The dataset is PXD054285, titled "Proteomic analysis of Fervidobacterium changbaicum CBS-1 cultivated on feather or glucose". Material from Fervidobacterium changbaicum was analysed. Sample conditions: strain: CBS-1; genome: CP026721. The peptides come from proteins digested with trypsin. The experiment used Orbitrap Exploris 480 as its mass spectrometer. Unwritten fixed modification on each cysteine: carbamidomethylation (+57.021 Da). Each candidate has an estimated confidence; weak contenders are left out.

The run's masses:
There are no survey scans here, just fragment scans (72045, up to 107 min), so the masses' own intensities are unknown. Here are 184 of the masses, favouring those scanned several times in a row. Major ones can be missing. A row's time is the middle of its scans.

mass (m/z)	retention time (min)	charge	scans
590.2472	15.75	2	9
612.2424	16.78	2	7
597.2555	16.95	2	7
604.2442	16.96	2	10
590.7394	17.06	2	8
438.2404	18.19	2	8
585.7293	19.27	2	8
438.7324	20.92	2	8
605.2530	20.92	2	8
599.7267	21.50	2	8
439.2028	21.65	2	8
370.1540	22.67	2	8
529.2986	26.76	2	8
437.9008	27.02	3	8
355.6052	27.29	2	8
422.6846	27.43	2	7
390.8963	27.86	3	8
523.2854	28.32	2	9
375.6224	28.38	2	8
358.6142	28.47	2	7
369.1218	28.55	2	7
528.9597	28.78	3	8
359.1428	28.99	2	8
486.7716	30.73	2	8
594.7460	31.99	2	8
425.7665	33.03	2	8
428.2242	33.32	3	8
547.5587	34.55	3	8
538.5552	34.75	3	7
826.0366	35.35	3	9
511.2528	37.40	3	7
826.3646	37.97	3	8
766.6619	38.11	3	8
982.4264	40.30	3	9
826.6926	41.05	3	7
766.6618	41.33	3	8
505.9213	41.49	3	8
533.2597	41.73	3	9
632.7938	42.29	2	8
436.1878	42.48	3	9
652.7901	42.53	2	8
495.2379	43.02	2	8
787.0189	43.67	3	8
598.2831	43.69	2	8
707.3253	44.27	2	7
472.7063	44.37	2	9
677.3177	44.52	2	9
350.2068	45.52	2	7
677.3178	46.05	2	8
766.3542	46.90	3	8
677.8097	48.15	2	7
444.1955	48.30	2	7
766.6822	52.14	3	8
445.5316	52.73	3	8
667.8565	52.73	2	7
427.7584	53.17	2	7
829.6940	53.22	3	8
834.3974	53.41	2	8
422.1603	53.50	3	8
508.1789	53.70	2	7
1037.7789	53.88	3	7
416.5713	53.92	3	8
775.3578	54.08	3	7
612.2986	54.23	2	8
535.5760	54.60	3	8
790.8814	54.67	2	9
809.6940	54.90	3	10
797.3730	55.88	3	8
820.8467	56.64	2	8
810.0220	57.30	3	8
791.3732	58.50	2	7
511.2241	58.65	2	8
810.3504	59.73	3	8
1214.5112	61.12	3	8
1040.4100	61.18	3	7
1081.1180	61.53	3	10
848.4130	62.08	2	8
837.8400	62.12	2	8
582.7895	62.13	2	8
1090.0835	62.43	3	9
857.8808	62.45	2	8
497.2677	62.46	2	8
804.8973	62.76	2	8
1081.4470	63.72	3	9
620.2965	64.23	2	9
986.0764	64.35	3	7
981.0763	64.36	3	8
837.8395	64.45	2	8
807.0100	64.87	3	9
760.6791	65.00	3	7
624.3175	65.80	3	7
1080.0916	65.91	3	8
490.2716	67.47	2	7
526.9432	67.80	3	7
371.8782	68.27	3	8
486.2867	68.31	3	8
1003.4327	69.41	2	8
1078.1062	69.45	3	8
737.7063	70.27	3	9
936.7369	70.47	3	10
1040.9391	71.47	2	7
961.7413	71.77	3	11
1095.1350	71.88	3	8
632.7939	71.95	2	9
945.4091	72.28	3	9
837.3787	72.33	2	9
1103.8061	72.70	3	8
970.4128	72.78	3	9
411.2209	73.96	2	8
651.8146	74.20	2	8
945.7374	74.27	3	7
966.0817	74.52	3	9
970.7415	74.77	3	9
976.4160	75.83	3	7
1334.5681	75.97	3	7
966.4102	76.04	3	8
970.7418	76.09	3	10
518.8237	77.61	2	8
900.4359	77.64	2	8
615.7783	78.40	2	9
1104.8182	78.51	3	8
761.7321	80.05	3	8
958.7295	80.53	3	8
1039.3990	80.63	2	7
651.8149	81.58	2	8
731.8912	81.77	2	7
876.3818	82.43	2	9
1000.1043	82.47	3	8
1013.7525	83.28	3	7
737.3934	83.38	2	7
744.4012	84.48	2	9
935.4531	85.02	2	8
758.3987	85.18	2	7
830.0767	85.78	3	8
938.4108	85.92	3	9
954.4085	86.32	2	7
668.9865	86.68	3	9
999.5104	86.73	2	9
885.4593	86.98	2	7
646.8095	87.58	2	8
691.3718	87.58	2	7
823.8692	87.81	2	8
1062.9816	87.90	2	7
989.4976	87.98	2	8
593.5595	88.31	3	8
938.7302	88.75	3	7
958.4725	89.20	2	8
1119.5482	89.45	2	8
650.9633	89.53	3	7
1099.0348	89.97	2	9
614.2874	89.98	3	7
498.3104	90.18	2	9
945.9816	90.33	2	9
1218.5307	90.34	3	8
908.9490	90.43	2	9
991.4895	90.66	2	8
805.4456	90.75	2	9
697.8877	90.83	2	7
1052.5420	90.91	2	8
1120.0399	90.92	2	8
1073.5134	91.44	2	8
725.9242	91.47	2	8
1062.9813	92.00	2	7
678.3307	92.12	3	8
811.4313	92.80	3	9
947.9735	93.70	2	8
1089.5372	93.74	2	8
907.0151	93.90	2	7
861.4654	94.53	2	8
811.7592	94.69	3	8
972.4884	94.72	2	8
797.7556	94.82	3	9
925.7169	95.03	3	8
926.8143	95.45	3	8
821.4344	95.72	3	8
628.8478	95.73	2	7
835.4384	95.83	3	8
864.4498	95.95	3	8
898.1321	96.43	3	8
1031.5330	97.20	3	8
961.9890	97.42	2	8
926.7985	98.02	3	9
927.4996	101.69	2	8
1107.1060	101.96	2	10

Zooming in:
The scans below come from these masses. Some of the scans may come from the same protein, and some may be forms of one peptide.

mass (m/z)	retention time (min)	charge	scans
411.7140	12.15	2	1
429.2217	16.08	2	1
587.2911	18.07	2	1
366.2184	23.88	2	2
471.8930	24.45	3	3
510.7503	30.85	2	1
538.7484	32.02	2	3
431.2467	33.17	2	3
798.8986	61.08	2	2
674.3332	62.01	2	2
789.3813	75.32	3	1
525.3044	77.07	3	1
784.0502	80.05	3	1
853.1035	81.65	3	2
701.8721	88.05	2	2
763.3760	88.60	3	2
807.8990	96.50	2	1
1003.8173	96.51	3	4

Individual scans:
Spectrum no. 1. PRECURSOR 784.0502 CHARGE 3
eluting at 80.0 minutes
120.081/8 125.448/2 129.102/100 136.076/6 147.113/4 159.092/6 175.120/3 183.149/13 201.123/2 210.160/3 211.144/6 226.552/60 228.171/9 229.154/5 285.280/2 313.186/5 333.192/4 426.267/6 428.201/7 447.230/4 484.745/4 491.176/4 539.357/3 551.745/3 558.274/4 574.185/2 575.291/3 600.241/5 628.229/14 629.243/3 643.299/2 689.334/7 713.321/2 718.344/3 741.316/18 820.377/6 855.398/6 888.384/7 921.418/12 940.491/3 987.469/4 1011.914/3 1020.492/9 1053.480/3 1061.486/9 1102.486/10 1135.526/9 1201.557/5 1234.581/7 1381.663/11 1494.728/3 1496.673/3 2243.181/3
Likeliest peptide: KVPDYDHIFVDVTMNQNWK via the M+1 peak
How sure: 0.99
Peaks accounted for: 147.11 is y1; 333.19 is y2; 447.23 is y3; 575.29 is y4; 689.33 is y5; 820.38 is y6; 921.42 is y7; 1020.49 is y8; 1135.53 is y9; 1234.58 is y10; 1381.66 is y11; 1494.73 is y12; 1061.49 is y17^2; 228.17 is b2; 718.34 is b6; 855.40 is b7; 428.20 is b7^2; 484.75 is b8^2; 558.27 is b9^2; 129.10 is y1-H2O; 210.16 is b2-H2O; 211.14 is b2-NH3; 491.18 is internal PDYD; 741.32 is internal PDYDHI; 120.08 is imm(F); 136.08 is imm(Y); 159.09 is imm(W)

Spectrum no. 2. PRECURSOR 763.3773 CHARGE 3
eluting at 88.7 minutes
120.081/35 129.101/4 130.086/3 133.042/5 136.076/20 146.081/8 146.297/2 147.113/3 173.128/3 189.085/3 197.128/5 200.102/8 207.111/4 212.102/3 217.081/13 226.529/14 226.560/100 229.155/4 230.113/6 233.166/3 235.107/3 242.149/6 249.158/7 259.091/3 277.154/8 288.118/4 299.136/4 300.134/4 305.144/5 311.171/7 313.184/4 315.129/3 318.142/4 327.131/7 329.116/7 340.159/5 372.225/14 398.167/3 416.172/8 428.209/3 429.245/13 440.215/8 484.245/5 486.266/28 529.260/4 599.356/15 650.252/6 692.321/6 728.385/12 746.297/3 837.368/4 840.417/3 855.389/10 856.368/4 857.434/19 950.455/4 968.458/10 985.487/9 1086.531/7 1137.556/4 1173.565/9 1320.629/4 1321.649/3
Likeliest peptide: TDAQIYYIFSTQEEIGGPGAK
How sure: 0.99
Peaks accounted for: 147.11 is y1; 372.23 is y4; 429.25 is y5; 486.27 is y6; 599.36 is y7; 728.39 is y8; 857.43 is y9; 985.49 is y10; 1086.53 is y11; 1173.57 is y12; 1320.63 is y13; 217.08 is b2; 288.12 is b3; 416.17 is b4; 529.26 is b5; 692.32 is b6; 855.39 is b7; 968.46 is b8; 129.10 is y1-H2O; 130.09 is y1-NH3; 840.42 is y9-NH3; 484.25 is y10-H2O^2; 398.17 is b4-H2O; 837.37 is b7-H2O; 950.46 is b8-H2O; 189.09 is a2; 200.10 is internal AQ; 207.11 is internal FS-CO; 212.10 is internal GGP; 230.11 is internal TQ; 235.11 is internal FS; 242.15 is internal QI; 249.16 is internal IY-CO; 259.09 is internal EE; 277.15 is internal IY; 299.14 is internal YY-CO; 313.18 is internal AQI; 315.13 is internal DAQ; 327.13 is internal YY; 428.21 is internal DAQI; 440.22 is internal IYY; 120.08 is imm(F); 136.08 is imm(Y)

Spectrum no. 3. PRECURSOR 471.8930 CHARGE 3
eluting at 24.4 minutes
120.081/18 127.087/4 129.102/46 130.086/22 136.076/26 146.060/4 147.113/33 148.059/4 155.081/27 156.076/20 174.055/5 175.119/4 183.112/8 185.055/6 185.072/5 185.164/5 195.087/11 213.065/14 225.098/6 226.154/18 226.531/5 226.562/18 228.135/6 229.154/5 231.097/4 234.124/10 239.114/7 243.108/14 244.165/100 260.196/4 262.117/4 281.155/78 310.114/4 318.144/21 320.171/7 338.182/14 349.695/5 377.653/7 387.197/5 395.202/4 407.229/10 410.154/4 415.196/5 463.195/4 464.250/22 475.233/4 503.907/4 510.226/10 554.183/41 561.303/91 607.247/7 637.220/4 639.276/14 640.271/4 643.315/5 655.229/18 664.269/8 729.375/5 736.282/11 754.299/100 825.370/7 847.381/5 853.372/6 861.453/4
Likeliest peptide: VTHGDEDVPGYPK
How sure: 0.99
Peaks accounted for: 147.11 is y1; 244.17 is y2; 407.23 is y3; 464.25 is y4; 561.30 is y5; 281.16 is y5^2; 338.18 is b3; 395.20 is b4; 510.23 is b5; 639.28 is b6; 754.30 is b7; 377.65 is b7^2; 853.37 is b8; 129.10 is y1-H2O; 130.09 is y1-NH3; 226.15 is y2-H2O; 183.11 is b2-H2O; 320.17 is b3-H2O; 736.28 is b7-H2O; 825.37 is a8; 127.09 is internal PG-CO; 155.08 is internal PG; 195.09 is internal HG; 239.11 is internal TH; 310.11 is internal HGD; 318.14 is internal PGY; 415.20 is internal PGYP; 136.08 is imm(Y)

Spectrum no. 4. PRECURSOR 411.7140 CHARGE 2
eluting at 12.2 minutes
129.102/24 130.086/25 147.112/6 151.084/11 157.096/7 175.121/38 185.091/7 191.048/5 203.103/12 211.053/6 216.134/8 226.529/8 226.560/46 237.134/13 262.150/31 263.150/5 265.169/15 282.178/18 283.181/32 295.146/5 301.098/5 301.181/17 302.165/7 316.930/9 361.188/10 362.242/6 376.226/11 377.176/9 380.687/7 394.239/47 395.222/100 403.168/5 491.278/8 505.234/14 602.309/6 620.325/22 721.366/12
Likeliest peptide: TTEESKK
How sure: 0.99
Peaks accounted for: 147.11 is y1; 362.24 is y3; 491.28 is y4; 620.33 is y5; 721.37 is y6; 361.19 is y6^2; 203.10 is b2; 129.10 is y1-H2O; 130.09 is y1-NH3; 237.13 is y4-H2O^2; 602.31 is y5-H2O; 185.09 is b2-H2O

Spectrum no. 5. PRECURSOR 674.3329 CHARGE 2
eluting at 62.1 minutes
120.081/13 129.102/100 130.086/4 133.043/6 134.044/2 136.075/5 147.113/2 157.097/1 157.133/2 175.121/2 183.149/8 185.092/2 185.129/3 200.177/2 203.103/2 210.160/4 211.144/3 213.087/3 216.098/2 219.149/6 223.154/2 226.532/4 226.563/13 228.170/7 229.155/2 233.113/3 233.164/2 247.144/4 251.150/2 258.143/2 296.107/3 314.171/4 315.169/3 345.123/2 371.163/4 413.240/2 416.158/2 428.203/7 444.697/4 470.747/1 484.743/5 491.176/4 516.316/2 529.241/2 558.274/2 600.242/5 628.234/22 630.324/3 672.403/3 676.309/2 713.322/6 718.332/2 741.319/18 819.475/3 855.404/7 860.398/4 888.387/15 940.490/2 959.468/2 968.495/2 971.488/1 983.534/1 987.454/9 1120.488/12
Likeliest peptide: KVPDYDHIFVD
How sure: 0.80
Lower-ranked matches: KVPDYDHLFVD [0.15]
Peaks accounted for (best match): 134.04 is y1; 233.11 is y2; 630.32 is y5; 1120.49 is y9; 228.17 is b2; 718.33 is b6; 855.40 is b7; 428.20 is b7^2; 968.50 is b8; 484.74 is b8^2; 558.27 is b9^2; 210.16 is b2-H2O; 211.14 is b2-NH3; 200.18 is a2; 940.49 is a8; 416.16 is internal YDH; 491.18 is internal PDYD; 529.24 is internal YDHI; 628.23 is internal PDYDH; 741.32 is internal PDYDHI; 120.08 is imm(F); 136.08 is imm(Y)

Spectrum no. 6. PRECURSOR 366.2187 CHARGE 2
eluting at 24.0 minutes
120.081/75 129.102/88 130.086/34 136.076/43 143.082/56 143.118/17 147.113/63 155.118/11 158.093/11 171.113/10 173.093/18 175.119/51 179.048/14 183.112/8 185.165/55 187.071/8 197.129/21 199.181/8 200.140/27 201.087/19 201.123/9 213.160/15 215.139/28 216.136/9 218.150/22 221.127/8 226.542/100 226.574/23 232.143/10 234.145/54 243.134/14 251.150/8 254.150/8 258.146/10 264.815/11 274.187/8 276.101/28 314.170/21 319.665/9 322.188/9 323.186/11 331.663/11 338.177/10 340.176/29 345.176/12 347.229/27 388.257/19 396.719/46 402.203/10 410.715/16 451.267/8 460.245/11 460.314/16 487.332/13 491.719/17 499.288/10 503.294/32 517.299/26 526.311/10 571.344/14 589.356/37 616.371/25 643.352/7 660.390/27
Likeliest peptide: AAELLSK
How sure: 0.95
Peaks accounted for: 147.11 is y1; 234.15 is y2; 347.23 is y3; 460.31 is y4; 589.36 is y5; 660.39 is y6; 143.08 is b2; 129.10 is y1-H2O; 130.09 is y1-NH3; 216.14 is y2-H2O; 571.34 is y5-H2O; 322.19 is y6-NH3^2; 314.17 is internal AEL

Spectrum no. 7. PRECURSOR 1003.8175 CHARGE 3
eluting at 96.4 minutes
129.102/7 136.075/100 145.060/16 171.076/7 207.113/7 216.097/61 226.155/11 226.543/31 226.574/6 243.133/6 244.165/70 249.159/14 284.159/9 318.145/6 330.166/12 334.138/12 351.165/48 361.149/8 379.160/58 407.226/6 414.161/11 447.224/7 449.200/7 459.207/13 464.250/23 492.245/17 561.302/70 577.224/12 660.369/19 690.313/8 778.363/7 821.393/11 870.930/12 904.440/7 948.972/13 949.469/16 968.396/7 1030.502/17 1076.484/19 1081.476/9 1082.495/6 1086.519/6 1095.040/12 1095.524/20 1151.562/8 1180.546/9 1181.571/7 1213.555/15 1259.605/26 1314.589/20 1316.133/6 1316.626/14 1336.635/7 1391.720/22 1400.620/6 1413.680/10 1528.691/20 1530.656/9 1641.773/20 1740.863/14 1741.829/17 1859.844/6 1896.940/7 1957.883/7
Compared with scan 3, the neutral mass is about 1595.77 Da heavier. Recurring here: that scan's y2, y3, y4 and y5.
Likeliest peptide: SGAYISEIEYGVVIDVTHGDEDVPGYPK
How sure: 0.99
Peaks accounted for: 244.17 is y2; 407.23 is y3; 464.25 is y4; 561.30 is y5; 660.37 is y6; 904.44 is y8; 1076.48 is y10; 1213.56 is y11; 1314.59 is y12; 1413.68 is y13; 1528.69 is y14; 1641.77 is y15; 1740.86 is y16; 870.93 is y16^2; 1896.94 is y18; 948.97 is y18^2; 1030.50 is y19^2; 1095.04 is y20^2; 1151.56 is y21^2; 1259.61 is y23^2; 1316.13 is y24^2; 145.06 is b2; 216.10 is b3; 379.16 is b4; 492.25 is b5; 821.39 is b8; 129.10 is y1-H2O; 226.16 is y2-H2O; 447.22 is y4-NH3; 1086.52 is y20-NH3^2; 361.15 is b4-H2O; 690.31 is b7-H2O; 351.17 is a4; 243.13 is internal EI; 318.15 is internal PGY; 330.17 is internal ISE; 449.20 is internal EYGV; 459.21 is internal SEIE; 136.08 is imm(Y); 949.47 is y18^2 M+1; 1316.63 is y24^2 M+1

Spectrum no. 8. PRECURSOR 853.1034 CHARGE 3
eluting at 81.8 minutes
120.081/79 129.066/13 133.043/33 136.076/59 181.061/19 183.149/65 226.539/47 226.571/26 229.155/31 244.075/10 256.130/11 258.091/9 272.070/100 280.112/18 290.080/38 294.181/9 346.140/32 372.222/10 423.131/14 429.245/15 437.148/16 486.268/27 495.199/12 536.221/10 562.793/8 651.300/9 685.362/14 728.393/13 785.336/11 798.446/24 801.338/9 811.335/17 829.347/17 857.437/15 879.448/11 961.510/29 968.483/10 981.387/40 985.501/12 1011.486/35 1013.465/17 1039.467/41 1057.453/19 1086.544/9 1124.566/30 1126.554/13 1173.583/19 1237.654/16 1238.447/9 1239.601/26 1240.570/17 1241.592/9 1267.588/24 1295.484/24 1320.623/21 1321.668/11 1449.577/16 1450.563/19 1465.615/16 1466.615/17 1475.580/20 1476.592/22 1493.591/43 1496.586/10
Relative to scan 2, the neutral mass is about 269.18 Da heavier. Shared peaks include that scan's y4, y5, y8, y9, y10, y11 and y12. Moved by the same mass: that scan's b2 to 486.27 (b4 here), b4 to 685.36 (b6 here), b5 to 798.45 (b7 here), b6 to 961.51 (b8 here), b7 to 1124.57 (b9 here).
Likeliest peptide: IRTDAQIYYIFSTQEEIGGPGAK
How sure: 0.99
Peaks accounted for: 372.22 is y4; 429.25 is y5; 728.39 is y8; 857.44 is y9; 985.50 is y10; 1086.54 is y11; 1173.58 is y12; 486.27 is b4; 685.36 is b6; 798.45 is b7; 961.51 is b8; 1124.57 is b9; 562.79 is b9^2; 1237.65 is b10; 120.08 is imm(F); 136.08 is imm(Y)

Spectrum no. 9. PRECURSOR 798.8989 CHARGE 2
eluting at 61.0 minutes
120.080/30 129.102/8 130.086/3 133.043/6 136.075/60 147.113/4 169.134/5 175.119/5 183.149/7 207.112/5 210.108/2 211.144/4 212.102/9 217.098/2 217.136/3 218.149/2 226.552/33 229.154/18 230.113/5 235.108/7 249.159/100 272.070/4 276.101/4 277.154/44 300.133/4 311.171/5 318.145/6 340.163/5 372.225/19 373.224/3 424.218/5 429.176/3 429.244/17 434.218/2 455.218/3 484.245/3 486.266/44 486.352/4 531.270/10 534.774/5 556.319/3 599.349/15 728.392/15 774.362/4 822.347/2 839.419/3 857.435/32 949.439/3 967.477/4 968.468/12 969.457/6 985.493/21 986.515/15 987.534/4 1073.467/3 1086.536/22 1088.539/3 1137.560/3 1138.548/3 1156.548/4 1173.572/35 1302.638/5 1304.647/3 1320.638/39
Against scan 2, the neutral mass is about 691.33 Da lighter. The peaks in common include scan 2's y6, y7, y8, y9, y10, y11, y12 and y13.
Likeliest peptide: YIFSTQEEIGGPGAK
How sure: 0.99
Peaks accounted for: 147.11 is y1; 218.15 is y2; 372.23 is y4; 429.24 is y5; 486.27 is y6; 599.35 is y7; 728.39 is y8; 857.44 is y9; 985.49 is y10; 1086.54 is y11; 1173.57 is y12; 1320.64 is y13; 277.15 is b2; 424.22 is b3; 129.10 is y1-H2O; 130.09 is y1-NH3; 839.42 is y9-H2O; 967.48 is y10-H2O; 968.47 is y10-NH3; 484.25 is y10-H2O^2; 534.77 is y11-H2O^2; 1156.55 is y12-NH3; 1302.64 is y13-H2O; 249.16 is a2; 207.11 is internal FS-CO; 212.10 is internal GGP; 217.10 is internal FS-H2O; 230.11 is internal TQ; 235.11 is internal FS; 120.08 is imm(F); 136.08 is imm(Y)

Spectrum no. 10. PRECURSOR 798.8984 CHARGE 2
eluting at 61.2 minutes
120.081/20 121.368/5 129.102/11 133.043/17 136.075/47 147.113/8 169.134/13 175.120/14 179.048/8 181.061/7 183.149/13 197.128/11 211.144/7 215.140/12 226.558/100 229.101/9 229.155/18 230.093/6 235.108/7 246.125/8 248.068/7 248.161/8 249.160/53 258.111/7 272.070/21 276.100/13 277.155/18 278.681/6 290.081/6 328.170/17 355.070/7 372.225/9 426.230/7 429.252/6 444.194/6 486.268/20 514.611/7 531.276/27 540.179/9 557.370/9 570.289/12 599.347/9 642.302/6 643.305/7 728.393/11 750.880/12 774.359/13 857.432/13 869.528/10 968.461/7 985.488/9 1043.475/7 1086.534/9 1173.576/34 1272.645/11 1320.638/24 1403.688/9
The same precursor as scan 9 and at about the same time. The peaks in common include that scan's y6, y7, y8, y9, y10, y11, y12 and y13.
Likeliest peptide: YIFSTQEEIGGPGAK
How sure: 0.99
Peaks accounted for: 147.11 is y1; 372.23 is y4; 429.25 is y5; 486.27 is y6; 599.35 is y7; 728.39 is y8; 857.43 is y9; 985.49 is y10; 1086.53 is y11; 1173.58 is y12; 1320.64 is y13; 277.16 is b2; 129.10 is y1-H2O; 968.46 is y10-NH3; 249.16 is a2; 120.08 is imm(F); 136.08 is imm(Y)

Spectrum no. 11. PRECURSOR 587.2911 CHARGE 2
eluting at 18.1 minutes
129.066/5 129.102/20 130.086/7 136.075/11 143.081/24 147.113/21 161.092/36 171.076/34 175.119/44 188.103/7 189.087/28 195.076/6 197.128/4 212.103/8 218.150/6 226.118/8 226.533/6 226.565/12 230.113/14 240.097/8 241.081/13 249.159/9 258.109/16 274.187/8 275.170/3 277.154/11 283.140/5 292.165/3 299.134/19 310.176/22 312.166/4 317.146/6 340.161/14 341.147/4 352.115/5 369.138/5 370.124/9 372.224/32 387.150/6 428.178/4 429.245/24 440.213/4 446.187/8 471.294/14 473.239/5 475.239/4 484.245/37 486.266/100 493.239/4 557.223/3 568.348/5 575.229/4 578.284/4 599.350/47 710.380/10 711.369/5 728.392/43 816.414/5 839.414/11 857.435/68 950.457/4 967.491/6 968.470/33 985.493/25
Compared with scan 10, the neutral mass is about 423.21 Da lighter. Recurring here: scan 10's y1, y4, y5, y6, y7, y8, y9 and y10.
Likeliest peptide: STQEEIGGPGAK
How sure: 0.99
Peaks accounted for: 147.11 is y1; 218.15 is y2; 275.17 is y3; 372.22 is y4; 429.25 is y5; 486.27 is y6; 599.35 is y7; 728.39 is y8; 857.44 is y9; 985.49 is y10; 189.09 is b2; 317.15 is b3; 446.19 is b4; 575.23 is b5; 129.10 is y1-H2O; 130.09 is y1-NH3; 710.38 is y8-H2O; 711.37 is y8-NH3; 967.49 is y10-H2O; 968.47 is y10-NH3; 484.25 is y10-H2O^2; 171.08 is b2-H2O; 299.13 is b3-H2O; 428.18 is b4-H2O; 557.22 is b5-H2O; 161.09 is a2; 578.28 is prec-H2O^2; 129.07 is internal GA; 212.10 is internal GGP; 226.12 is internal PGA; 230.11 is internal TQ; 240.10 is internal QE-H2O; 258.11 is internal QE; 283.14 is internal GPGA; 369.14 is internal QEE-H2O; 387.15 is internal QEE

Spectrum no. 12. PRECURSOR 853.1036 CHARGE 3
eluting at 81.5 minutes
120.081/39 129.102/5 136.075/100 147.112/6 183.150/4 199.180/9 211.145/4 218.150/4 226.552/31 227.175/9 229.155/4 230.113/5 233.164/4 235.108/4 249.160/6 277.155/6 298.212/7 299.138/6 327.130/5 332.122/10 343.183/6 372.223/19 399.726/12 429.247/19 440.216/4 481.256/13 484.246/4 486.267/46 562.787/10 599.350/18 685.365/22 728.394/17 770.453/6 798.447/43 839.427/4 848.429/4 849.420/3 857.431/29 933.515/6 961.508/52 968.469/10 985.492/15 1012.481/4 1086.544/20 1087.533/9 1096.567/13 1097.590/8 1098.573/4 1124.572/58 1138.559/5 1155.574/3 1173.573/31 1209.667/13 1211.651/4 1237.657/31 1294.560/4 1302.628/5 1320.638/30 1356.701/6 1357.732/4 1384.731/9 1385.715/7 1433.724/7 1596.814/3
The same precursor as scan 8 and at about the same time. The peaks in common include scan 8's b10, y4, y5, y8, y9, y10, y11 and y12.
Likeliest peptide: IRTDAQIYYIFSTQEEIGGPGAK
How sure: 0.99
Peaks accounted for: 147.11 is y1; 218.15 is y2; 372.22 is y4; 429.25 is y5; 599.35 is y7; 728.39 is y8; 857.43 is y9; 985.49 is y10; 1086.54 is y11; 1173.57 is y12; 1320.64 is y13; 1433.72 is y14; 486.27 is b4; 685.37 is b6; 343.18 is b6^2; 798.45 is b7; 399.73 is b7^2; 961.51 is b8; 481.26 is b8^2; 1124.57 is b9; 562.79 is b9^2; 1237.66 is b10; 1384.73 is b11; 129.10 is y1-H2O; 839.43 is y9-H2O; 968.47 is y10-NH3; 484.25 is y10-H2O^2; 1155.57 is y12-H2O; 1302.63 is y13-H2O; 770.45 is a7; 933.52 is a8; 1209.67 is a10; 230.11 is internal TQ; 235.11 is internal FS; 249.16 is internal IY-CO; 277.16 is internal IY; 440.22 is internal IYY; 120.08 is imm(F); 136.08 is imm(Y)

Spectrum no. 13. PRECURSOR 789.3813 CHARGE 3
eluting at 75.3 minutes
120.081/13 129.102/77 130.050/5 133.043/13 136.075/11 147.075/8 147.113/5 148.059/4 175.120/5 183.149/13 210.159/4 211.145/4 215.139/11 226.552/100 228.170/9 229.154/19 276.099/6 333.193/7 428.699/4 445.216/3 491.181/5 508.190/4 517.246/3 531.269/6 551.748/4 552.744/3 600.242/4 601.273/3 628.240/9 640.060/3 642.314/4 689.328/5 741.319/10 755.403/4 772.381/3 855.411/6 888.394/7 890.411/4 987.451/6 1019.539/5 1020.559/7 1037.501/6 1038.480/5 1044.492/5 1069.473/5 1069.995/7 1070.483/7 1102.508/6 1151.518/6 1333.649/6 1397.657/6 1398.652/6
Likeliest peptide: KVPDYDHIFVDVTM(ox)NQNWK via the M+1 peak
How sure: 0.90
Peaks accounted for: 147.11 is y1; 333.19 is y2; 689.33 is y5; 1151.52 is y9; 1397.66 is y11; 1069.47 is y17^2; 228.17 is b2; 855.41 is b7; 129.10 is y1-H2O; 1333.65 is y11-CH4SO; 210.16 is b2-H2O; 211.15 is b2-NH3; 120.08 is imm(F); 136.08 is imm(Y); 1398.65 is y11 M+1

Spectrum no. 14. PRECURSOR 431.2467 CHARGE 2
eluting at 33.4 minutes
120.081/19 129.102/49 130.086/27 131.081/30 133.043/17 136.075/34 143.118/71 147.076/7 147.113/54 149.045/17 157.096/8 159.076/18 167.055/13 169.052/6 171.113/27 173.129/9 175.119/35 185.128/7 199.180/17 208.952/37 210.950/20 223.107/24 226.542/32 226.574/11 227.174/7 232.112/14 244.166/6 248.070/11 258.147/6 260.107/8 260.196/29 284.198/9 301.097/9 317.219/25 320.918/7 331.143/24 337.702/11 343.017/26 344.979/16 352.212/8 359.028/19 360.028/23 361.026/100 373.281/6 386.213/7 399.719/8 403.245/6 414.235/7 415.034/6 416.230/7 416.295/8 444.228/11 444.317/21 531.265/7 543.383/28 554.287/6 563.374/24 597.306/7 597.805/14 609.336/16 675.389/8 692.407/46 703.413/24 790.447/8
Likeliest peptide: ASCVAIIK
How sure: 0.99
Peaks accounted for: 147.11 is y1; 260.20 is y2; 373.28 is y3; 444.32 is y4; 543.38 is y5; 703.41 is y6; 352.21 is y6^2; 790.45 is y7; 159.08 is b2; 129.10 is y1-H2O; 130.09 is y1-NH3; 301.10 is b3-H2O; 131.08 is a2; 284.20 is internal VAI; 331.14 is internal CVA; 444.23 is internal CVAI; 133.04 is imm(C(cam))

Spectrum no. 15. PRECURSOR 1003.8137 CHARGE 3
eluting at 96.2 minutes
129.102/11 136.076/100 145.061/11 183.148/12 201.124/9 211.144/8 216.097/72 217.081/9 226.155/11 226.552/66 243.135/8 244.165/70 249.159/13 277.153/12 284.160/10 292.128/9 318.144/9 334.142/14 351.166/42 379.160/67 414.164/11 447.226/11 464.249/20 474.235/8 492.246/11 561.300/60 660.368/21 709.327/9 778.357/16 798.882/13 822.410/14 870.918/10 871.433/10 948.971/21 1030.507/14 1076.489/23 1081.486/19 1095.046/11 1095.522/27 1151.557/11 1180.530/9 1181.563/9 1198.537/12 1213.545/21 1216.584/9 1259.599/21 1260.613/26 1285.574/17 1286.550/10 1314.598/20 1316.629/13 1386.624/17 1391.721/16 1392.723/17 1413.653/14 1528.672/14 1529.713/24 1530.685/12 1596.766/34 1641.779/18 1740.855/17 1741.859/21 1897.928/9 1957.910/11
Same precursor as scan 7 and at about the same time. The peaks in common include scan 7's y14, y15, y16, y16^2, y18^2, y19^2, y21^2 and y23^2.
Likeliest peptide: SGAYISEIEYGVVIDVTHGDEDVPGYPK
How sure: 0.99
Peaks accounted for: 244.17 is y2; 464.25 is y4; 561.30 is y5; 660.37 is y6; 1076.49 is y10; 1213.55 is y11; 1314.60 is y12; 1413.65 is y13; 1528.67 is y14; 1641.78 is y15; 1740.86 is y16; 870.92 is y16^2; 948.97 is y18^2; 1030.51 is y19^2; 1151.56 is y21^2; 1259.60 is y23^2; 145.06 is b2; 216.10 is b3; 379.16 is b4; 492.25 is b5; 1596.77 is b15; 129.10 is y1-H2O; 226.16 is y2-H2O; 447.23 is y4-NH3; 474.24 is b5-H2O; 351.17 is a4; 201.12 is internal IS; 217.08 is internal SE; 243.14 is internal EI; 249.16 is internal YI-CO; 277.15 is internal YI; 292.13 is internal GAY; 318.14 is internal PGY; 136.08 is imm(Y); 1741.86 is y16 M+1

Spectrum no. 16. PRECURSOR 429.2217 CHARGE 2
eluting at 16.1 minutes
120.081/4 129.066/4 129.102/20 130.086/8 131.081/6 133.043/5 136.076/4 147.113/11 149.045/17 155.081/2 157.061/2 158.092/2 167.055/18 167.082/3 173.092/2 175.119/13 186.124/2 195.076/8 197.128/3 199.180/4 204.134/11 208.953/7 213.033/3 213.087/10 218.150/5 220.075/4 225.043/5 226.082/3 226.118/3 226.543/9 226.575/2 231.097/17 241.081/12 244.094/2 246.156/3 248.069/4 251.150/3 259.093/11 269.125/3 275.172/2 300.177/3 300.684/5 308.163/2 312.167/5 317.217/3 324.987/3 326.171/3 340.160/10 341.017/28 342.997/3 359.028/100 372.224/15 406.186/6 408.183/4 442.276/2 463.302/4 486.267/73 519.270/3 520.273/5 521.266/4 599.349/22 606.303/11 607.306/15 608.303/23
Against scan 11, this peptide measures about 316.14 Da lighter. The peaks in common include scan 11's y1, y2, y3, y4, y6 and y7. Shifted by that mass: that scan's b5 to 259.09 (b2 here).
Likeliest peptide: EEIGGPGAK
How sure: 0.99
Peaks accounted for: 147.11 is y1; 218.15 is y2; 275.17 is y3; 372.22 is y4; 486.27 is y6; 599.35 is y7; 300.18 is y7^2; 259.09 is b2; 129.10 is y1-H2O; 130.09 is y1-NH3; 241.08 is b2-H2O; 231.10 is a2; 226.12 is internal PGA; 269.13 is internal GGPG

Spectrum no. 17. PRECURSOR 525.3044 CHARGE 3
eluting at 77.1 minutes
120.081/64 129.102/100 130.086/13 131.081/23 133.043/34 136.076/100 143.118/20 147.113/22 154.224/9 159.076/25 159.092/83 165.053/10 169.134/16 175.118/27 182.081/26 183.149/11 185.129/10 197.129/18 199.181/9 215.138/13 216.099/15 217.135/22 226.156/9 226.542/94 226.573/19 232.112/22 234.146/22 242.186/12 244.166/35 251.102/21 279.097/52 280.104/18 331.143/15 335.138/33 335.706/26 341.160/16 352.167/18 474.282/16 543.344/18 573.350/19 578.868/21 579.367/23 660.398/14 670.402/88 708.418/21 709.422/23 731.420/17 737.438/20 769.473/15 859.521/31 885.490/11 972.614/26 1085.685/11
Compared with scan 14, this peptide measures about 712.41 Da heavier. Shared peaks include that scan's b2 and y1. Shifted by that mass, divided by the ion's charge: scan 14's y2 to 972.61 (y9 here), y3 to 1085.69 (y10 here), y6^2 to 708.42 (y13^2 here).
Likeliest peptide: ASCVAIIKAAELLSK
How sure: 0.99
Peaks accounted for: 147.11 is y1; 234.15 is y2; 660.40 is y6; 731.42 is y7; 859.52 is y8; 972.61 is y9; 1085.69 is y10; 543.34 is y10^2; 578.87 is y11^2; 708.42 is y13^2; 159.08 is b2; 129.10 is y1-H2O; 130.09 is y1-NH3; 131.08 is a2; 133.04 is imm(C(cam)); 579.37 is y11^2 M+1

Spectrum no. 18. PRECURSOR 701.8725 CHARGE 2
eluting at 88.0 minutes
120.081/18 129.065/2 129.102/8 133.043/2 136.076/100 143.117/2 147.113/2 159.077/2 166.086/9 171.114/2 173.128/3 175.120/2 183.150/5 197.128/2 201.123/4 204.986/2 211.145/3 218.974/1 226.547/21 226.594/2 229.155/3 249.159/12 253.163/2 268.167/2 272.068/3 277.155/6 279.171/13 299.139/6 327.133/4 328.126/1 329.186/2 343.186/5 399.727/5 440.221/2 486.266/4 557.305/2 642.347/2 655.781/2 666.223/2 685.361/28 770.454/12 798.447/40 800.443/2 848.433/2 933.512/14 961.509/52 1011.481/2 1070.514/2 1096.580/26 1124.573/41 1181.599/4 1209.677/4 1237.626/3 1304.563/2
Relative to scan 8, the neutral mass is about 1154.56 Da lighter. Recurring here: scan 8's b4, b6, b7, b8 and b9.
Likeliest peptide: IRTDAQIYYIF
How sure: 0.99
Peaks accounted for: 166.09 is y1; 279.17 is y2; 486.27 is b4; 557.31 is b5; 685.36 is b6; 343.19 is b6^2; 798.45 is b7; 399.73 is b7^2; 961.51 is b8; 1124.57 is b9; 253.16 is b2-NH3; 770.45 is a7; 933.51 is a8; 1096.58 is a9; 249.16 is internal IY-CO; 277.16 is internal IY; 299.14 is internal YY-CO; 327.13 is internal YY; 440.22 is internal IYY; 120.08 is imm(F); 136.08 is imm(Y)

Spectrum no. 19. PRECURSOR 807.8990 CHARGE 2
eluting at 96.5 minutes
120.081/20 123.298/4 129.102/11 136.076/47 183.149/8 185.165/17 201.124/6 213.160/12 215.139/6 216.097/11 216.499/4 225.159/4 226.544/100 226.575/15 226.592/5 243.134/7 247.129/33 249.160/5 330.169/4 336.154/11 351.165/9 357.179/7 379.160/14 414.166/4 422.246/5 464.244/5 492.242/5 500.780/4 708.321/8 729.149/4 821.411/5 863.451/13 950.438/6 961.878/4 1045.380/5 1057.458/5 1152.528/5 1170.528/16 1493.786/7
Relative to scan 15, the neutral mass is about 1394.64 Da lighter. Recurring here: scan 15's b3, b4 and b5.
Likeliest peptide: SGAYISEIEYGVVID
How sure: 0.99
Peaks accounted for: 247.13 is y2; 216.10 is b3; 379.16 is b4; 492.24 is b5; 708.32 is b7; 821.41 is b8; 950.44 is b9; 1170.53 is b11; 1152.53 is b11-H2O; 351.17 is a4; 136.08 is imm(Y)

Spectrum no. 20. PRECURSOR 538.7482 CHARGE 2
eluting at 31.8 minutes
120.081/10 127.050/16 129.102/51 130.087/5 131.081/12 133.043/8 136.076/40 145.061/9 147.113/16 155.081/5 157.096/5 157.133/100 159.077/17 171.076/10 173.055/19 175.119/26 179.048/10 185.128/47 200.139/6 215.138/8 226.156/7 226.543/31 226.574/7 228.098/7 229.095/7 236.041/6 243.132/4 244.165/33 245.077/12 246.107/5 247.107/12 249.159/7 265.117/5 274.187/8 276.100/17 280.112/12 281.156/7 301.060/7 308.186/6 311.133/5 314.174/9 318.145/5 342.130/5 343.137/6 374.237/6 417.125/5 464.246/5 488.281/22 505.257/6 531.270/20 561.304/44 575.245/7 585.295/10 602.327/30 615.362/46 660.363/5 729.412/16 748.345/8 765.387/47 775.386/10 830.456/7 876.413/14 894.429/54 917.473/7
Compared with scan 3, the neutral mass is about 337.18 Da lighter. The peaks in common include scan 3's y1, y2, y4, y5 and y5^2. Moved by the same mass: that scan's b5 to 173.06 (b2 here), b7 to 417.13 (b4 here).
Likeliest peptide: GDEDVPGYPK
How sure: 0.99
Peaks accounted for: 147.11 is y1; 244.17 is y2; 464.25 is y4; 561.30 is y5; 281.16 is y5^2; 660.36 is y6; 775.39 is y7; 173.06 is b2; 417.13 is b4; 129.10 is y1-H2O; 130.09 is y1-NH3; 226.16 is y2-H2O; 145.06 is a2; 136.08 is imm(Y)

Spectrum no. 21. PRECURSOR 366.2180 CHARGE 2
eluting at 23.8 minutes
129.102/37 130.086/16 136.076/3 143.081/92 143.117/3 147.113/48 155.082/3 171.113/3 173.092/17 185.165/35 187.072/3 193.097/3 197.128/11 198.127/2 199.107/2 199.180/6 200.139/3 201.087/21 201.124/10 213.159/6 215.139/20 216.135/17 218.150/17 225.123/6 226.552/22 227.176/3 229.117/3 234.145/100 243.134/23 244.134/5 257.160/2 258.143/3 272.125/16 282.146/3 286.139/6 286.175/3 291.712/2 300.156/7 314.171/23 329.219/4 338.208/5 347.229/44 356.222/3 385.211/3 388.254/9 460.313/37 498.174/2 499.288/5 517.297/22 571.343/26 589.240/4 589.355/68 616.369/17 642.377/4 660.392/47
The same precursor as scan 6 and at about the same time. Shared peaks include scan 6's b2, y1, y2, y3, y4, y5 and y6.
Likeliest peptide: AAELLSK
How sure: 0.95
Peaks accounted for: 147.11 is y1; 234.15 is y2; 347.23 is y3; 460.31 is y4; 589.36 is y5; 660.39 is y6; 143.08 is b2; 272.13 is b3; 385.21 is b4; 129.10 is y1-H2O; 130.09 is y1-NH3; 216.14 is y2-H2O; 329.22 is y3-H2O; 571.34 is y5-H2O; 286.18 is y5-H2O^2; 642.38 is y6-H2O; 173.09 is internal AE-CO; 199.18 is internal LL-CO; 201.09 is internal AE; 201.12 is internal LS; 215.14 is internal EL-CO; 225.12 is internal EL-H2O; 227.18 is internal LL; 243.13 is internal EL; 314.17 is internal AEL

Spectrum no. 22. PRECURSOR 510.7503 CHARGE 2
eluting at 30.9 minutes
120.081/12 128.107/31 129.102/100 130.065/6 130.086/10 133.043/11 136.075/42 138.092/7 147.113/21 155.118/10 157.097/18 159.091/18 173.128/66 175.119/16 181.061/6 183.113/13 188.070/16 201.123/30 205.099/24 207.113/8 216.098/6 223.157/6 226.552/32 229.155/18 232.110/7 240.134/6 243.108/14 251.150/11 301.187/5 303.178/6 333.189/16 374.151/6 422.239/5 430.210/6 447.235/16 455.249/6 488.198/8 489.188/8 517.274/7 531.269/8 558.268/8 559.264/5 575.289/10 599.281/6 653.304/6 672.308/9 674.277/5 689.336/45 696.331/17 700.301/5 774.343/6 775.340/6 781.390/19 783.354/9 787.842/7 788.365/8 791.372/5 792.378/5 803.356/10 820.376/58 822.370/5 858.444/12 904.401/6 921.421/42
Likeliest peptide: VTMNQNWK
How sure: 0.99
Peaks accounted for: 147.11 is y1; 333.19 is y2; 447.24 is y3; 575.29 is y4; 689.34 is y5; 820.38 is y6; 921.42 is y7; 201.12 is b2; 129.10 is y1-H2O; 130.09 is y1-NH3; 430.21 is y3-NH3; 558.27 is y4-NH3; 672.31 is y5-NH3; 803.36 is y6-NH3; 904.40 is y7-NH3; 183.11 is b2-H2O; 173.13 is a2; 374.15 is internal MNQ; 159.09 is imm(W)

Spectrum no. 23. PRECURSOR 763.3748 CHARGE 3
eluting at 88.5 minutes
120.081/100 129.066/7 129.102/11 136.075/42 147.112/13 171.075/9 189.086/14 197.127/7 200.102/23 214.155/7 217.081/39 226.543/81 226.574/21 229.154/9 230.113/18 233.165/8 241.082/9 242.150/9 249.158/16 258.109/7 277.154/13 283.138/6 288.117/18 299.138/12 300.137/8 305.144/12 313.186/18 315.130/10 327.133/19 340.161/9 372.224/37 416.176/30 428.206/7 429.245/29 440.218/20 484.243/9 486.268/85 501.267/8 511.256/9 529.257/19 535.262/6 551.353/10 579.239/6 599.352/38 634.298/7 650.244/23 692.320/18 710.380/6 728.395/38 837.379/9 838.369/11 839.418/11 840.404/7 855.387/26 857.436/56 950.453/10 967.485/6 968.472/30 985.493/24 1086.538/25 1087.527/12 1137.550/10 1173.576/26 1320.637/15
The same precursor as scan 2 and at about the same time. Shared peaks include scan 2's y6, y7, y8, y9, y10, y11, y12 and y13.
Likeliest peptide: TDAQIYYIFSTQEEIGGPGAK
How sure: 0.99
Peaks accounted for: 147.11 is y1; 372.22 is y4; 429.25 is y5; 486.27 is y6; 599.35 is y7; 728.40 is y8; 857.44 is y9; 985.49 is y10; 1086.54 is y11; 1173.58 is y12; 1320.64 is y13; 217.08 is b2; 288.12 is b3; 416.18 is b4; 529.26 is b5; 692.32 is b6; 855.39 is b7; 968.47 is b8; 129.10 is y1-H2O; 710.38 is y8-H2O; 839.42 is y9-H2O; 840.40 is y9-NH3; 967.49 is y10-H2O; 484.24 is y10-H2O^2; 535.26 is y11-NH3^2; 511.26 is b5-H2O; 837.38 is b7-H2O; 838.37 is b7-NH3; 950.45 is b8-H2O; 189.09 is a2; 501.27 is a5; 129.07 is internal GA; 200.10 is internal AQ; 214.16 is internal QI-CO; 230.11 is internal TQ; 242.15 is internal QI; 249.16 is internal IY-CO; 258.11 is internal QE; 277.15 is internal IY; 283.14 is internal GPGA; 299.14 is internal YY-CO; 313.19 is internal AQI; 315.13 is internal DAQ; 327.13 is internal YY; 440.22 is internal IYY; 120.08 is imm(F); 136.08 is imm(Y)

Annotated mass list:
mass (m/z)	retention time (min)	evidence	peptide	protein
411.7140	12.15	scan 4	TTEESKK	M42 family peptidase (A0ABX5QRF8)
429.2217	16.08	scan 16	EEIGGPGAK	M42 family peptidase (A0ABX5QRF8)
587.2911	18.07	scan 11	STQEEIGGPGAK	M42 family peptidase (A0ABX5QRF8)
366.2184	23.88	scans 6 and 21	AAELLSK	M42 family peptidase (A0ABX5QRF8)
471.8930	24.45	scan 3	VTHGDEDVPGYPK	M42 family peptidase (A0ABX5QRF8)
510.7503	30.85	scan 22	VTMNQNWK	M42 family peptidase (A0ABX5QRF8)
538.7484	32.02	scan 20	GDEDVPGYPK	M42 family peptidase (A0ABX5QRF8)
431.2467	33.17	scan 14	ASCVAIIK	M42 family peptidase (A0ABX5QRF8)
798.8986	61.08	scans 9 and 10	YIFSTQEEIGGPGAK	M42 family peptidase (A0ABX5QRF8)
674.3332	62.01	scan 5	KVPDYDHIFVD (I or L uncertain)	M42 family peptidase (A0ABX5QRF8)
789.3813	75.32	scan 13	KVPDYDHIFVDVTM(ox)NQNWK via the M+1 peak	M42 family peptidase (A0ABX5QRF8)
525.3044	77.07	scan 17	ASCVAIIKAAELLSK	M42 family peptidase (A0ABX5QRF8)
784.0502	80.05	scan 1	KVPDYDHIFVDVTMNQNWK via the M+1 peak	M42 family peptidase (A0ABX5QRF8)
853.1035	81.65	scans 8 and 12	IRTDAQIYYIFSTQEEIGGPGAK	M42 family peptidase (A0ABX5QRF8)
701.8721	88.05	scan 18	IRTDAQIYYIF	M42 family peptidase (A0ABX5QRF8)
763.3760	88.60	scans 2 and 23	TDAQIYYIFSTQEEIGGPGAK	M42 family peptidase (A0ABX5QRF8)
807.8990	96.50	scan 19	SGAYISEIEYGVVID	M42 family peptidase (A0ABX5QRF8)
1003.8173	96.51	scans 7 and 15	SGAYISEIEYGVVIDVTHGDEDVPGYPK	M42 family peptidase (A0ABX5QRF8)

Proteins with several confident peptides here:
- Scans 1, 2, 3, 4, 5, 6, 7, 8, 9, 10, 11, 12, 13, 14, 15, 16, 17, 18, 19, 20, 21, 22 and 23: 17 peptides of M42 family peptidase (CBS1_04255, A0ABX5QRF8). These scans cover residues 126-150 and 180-245 of its 359 residues.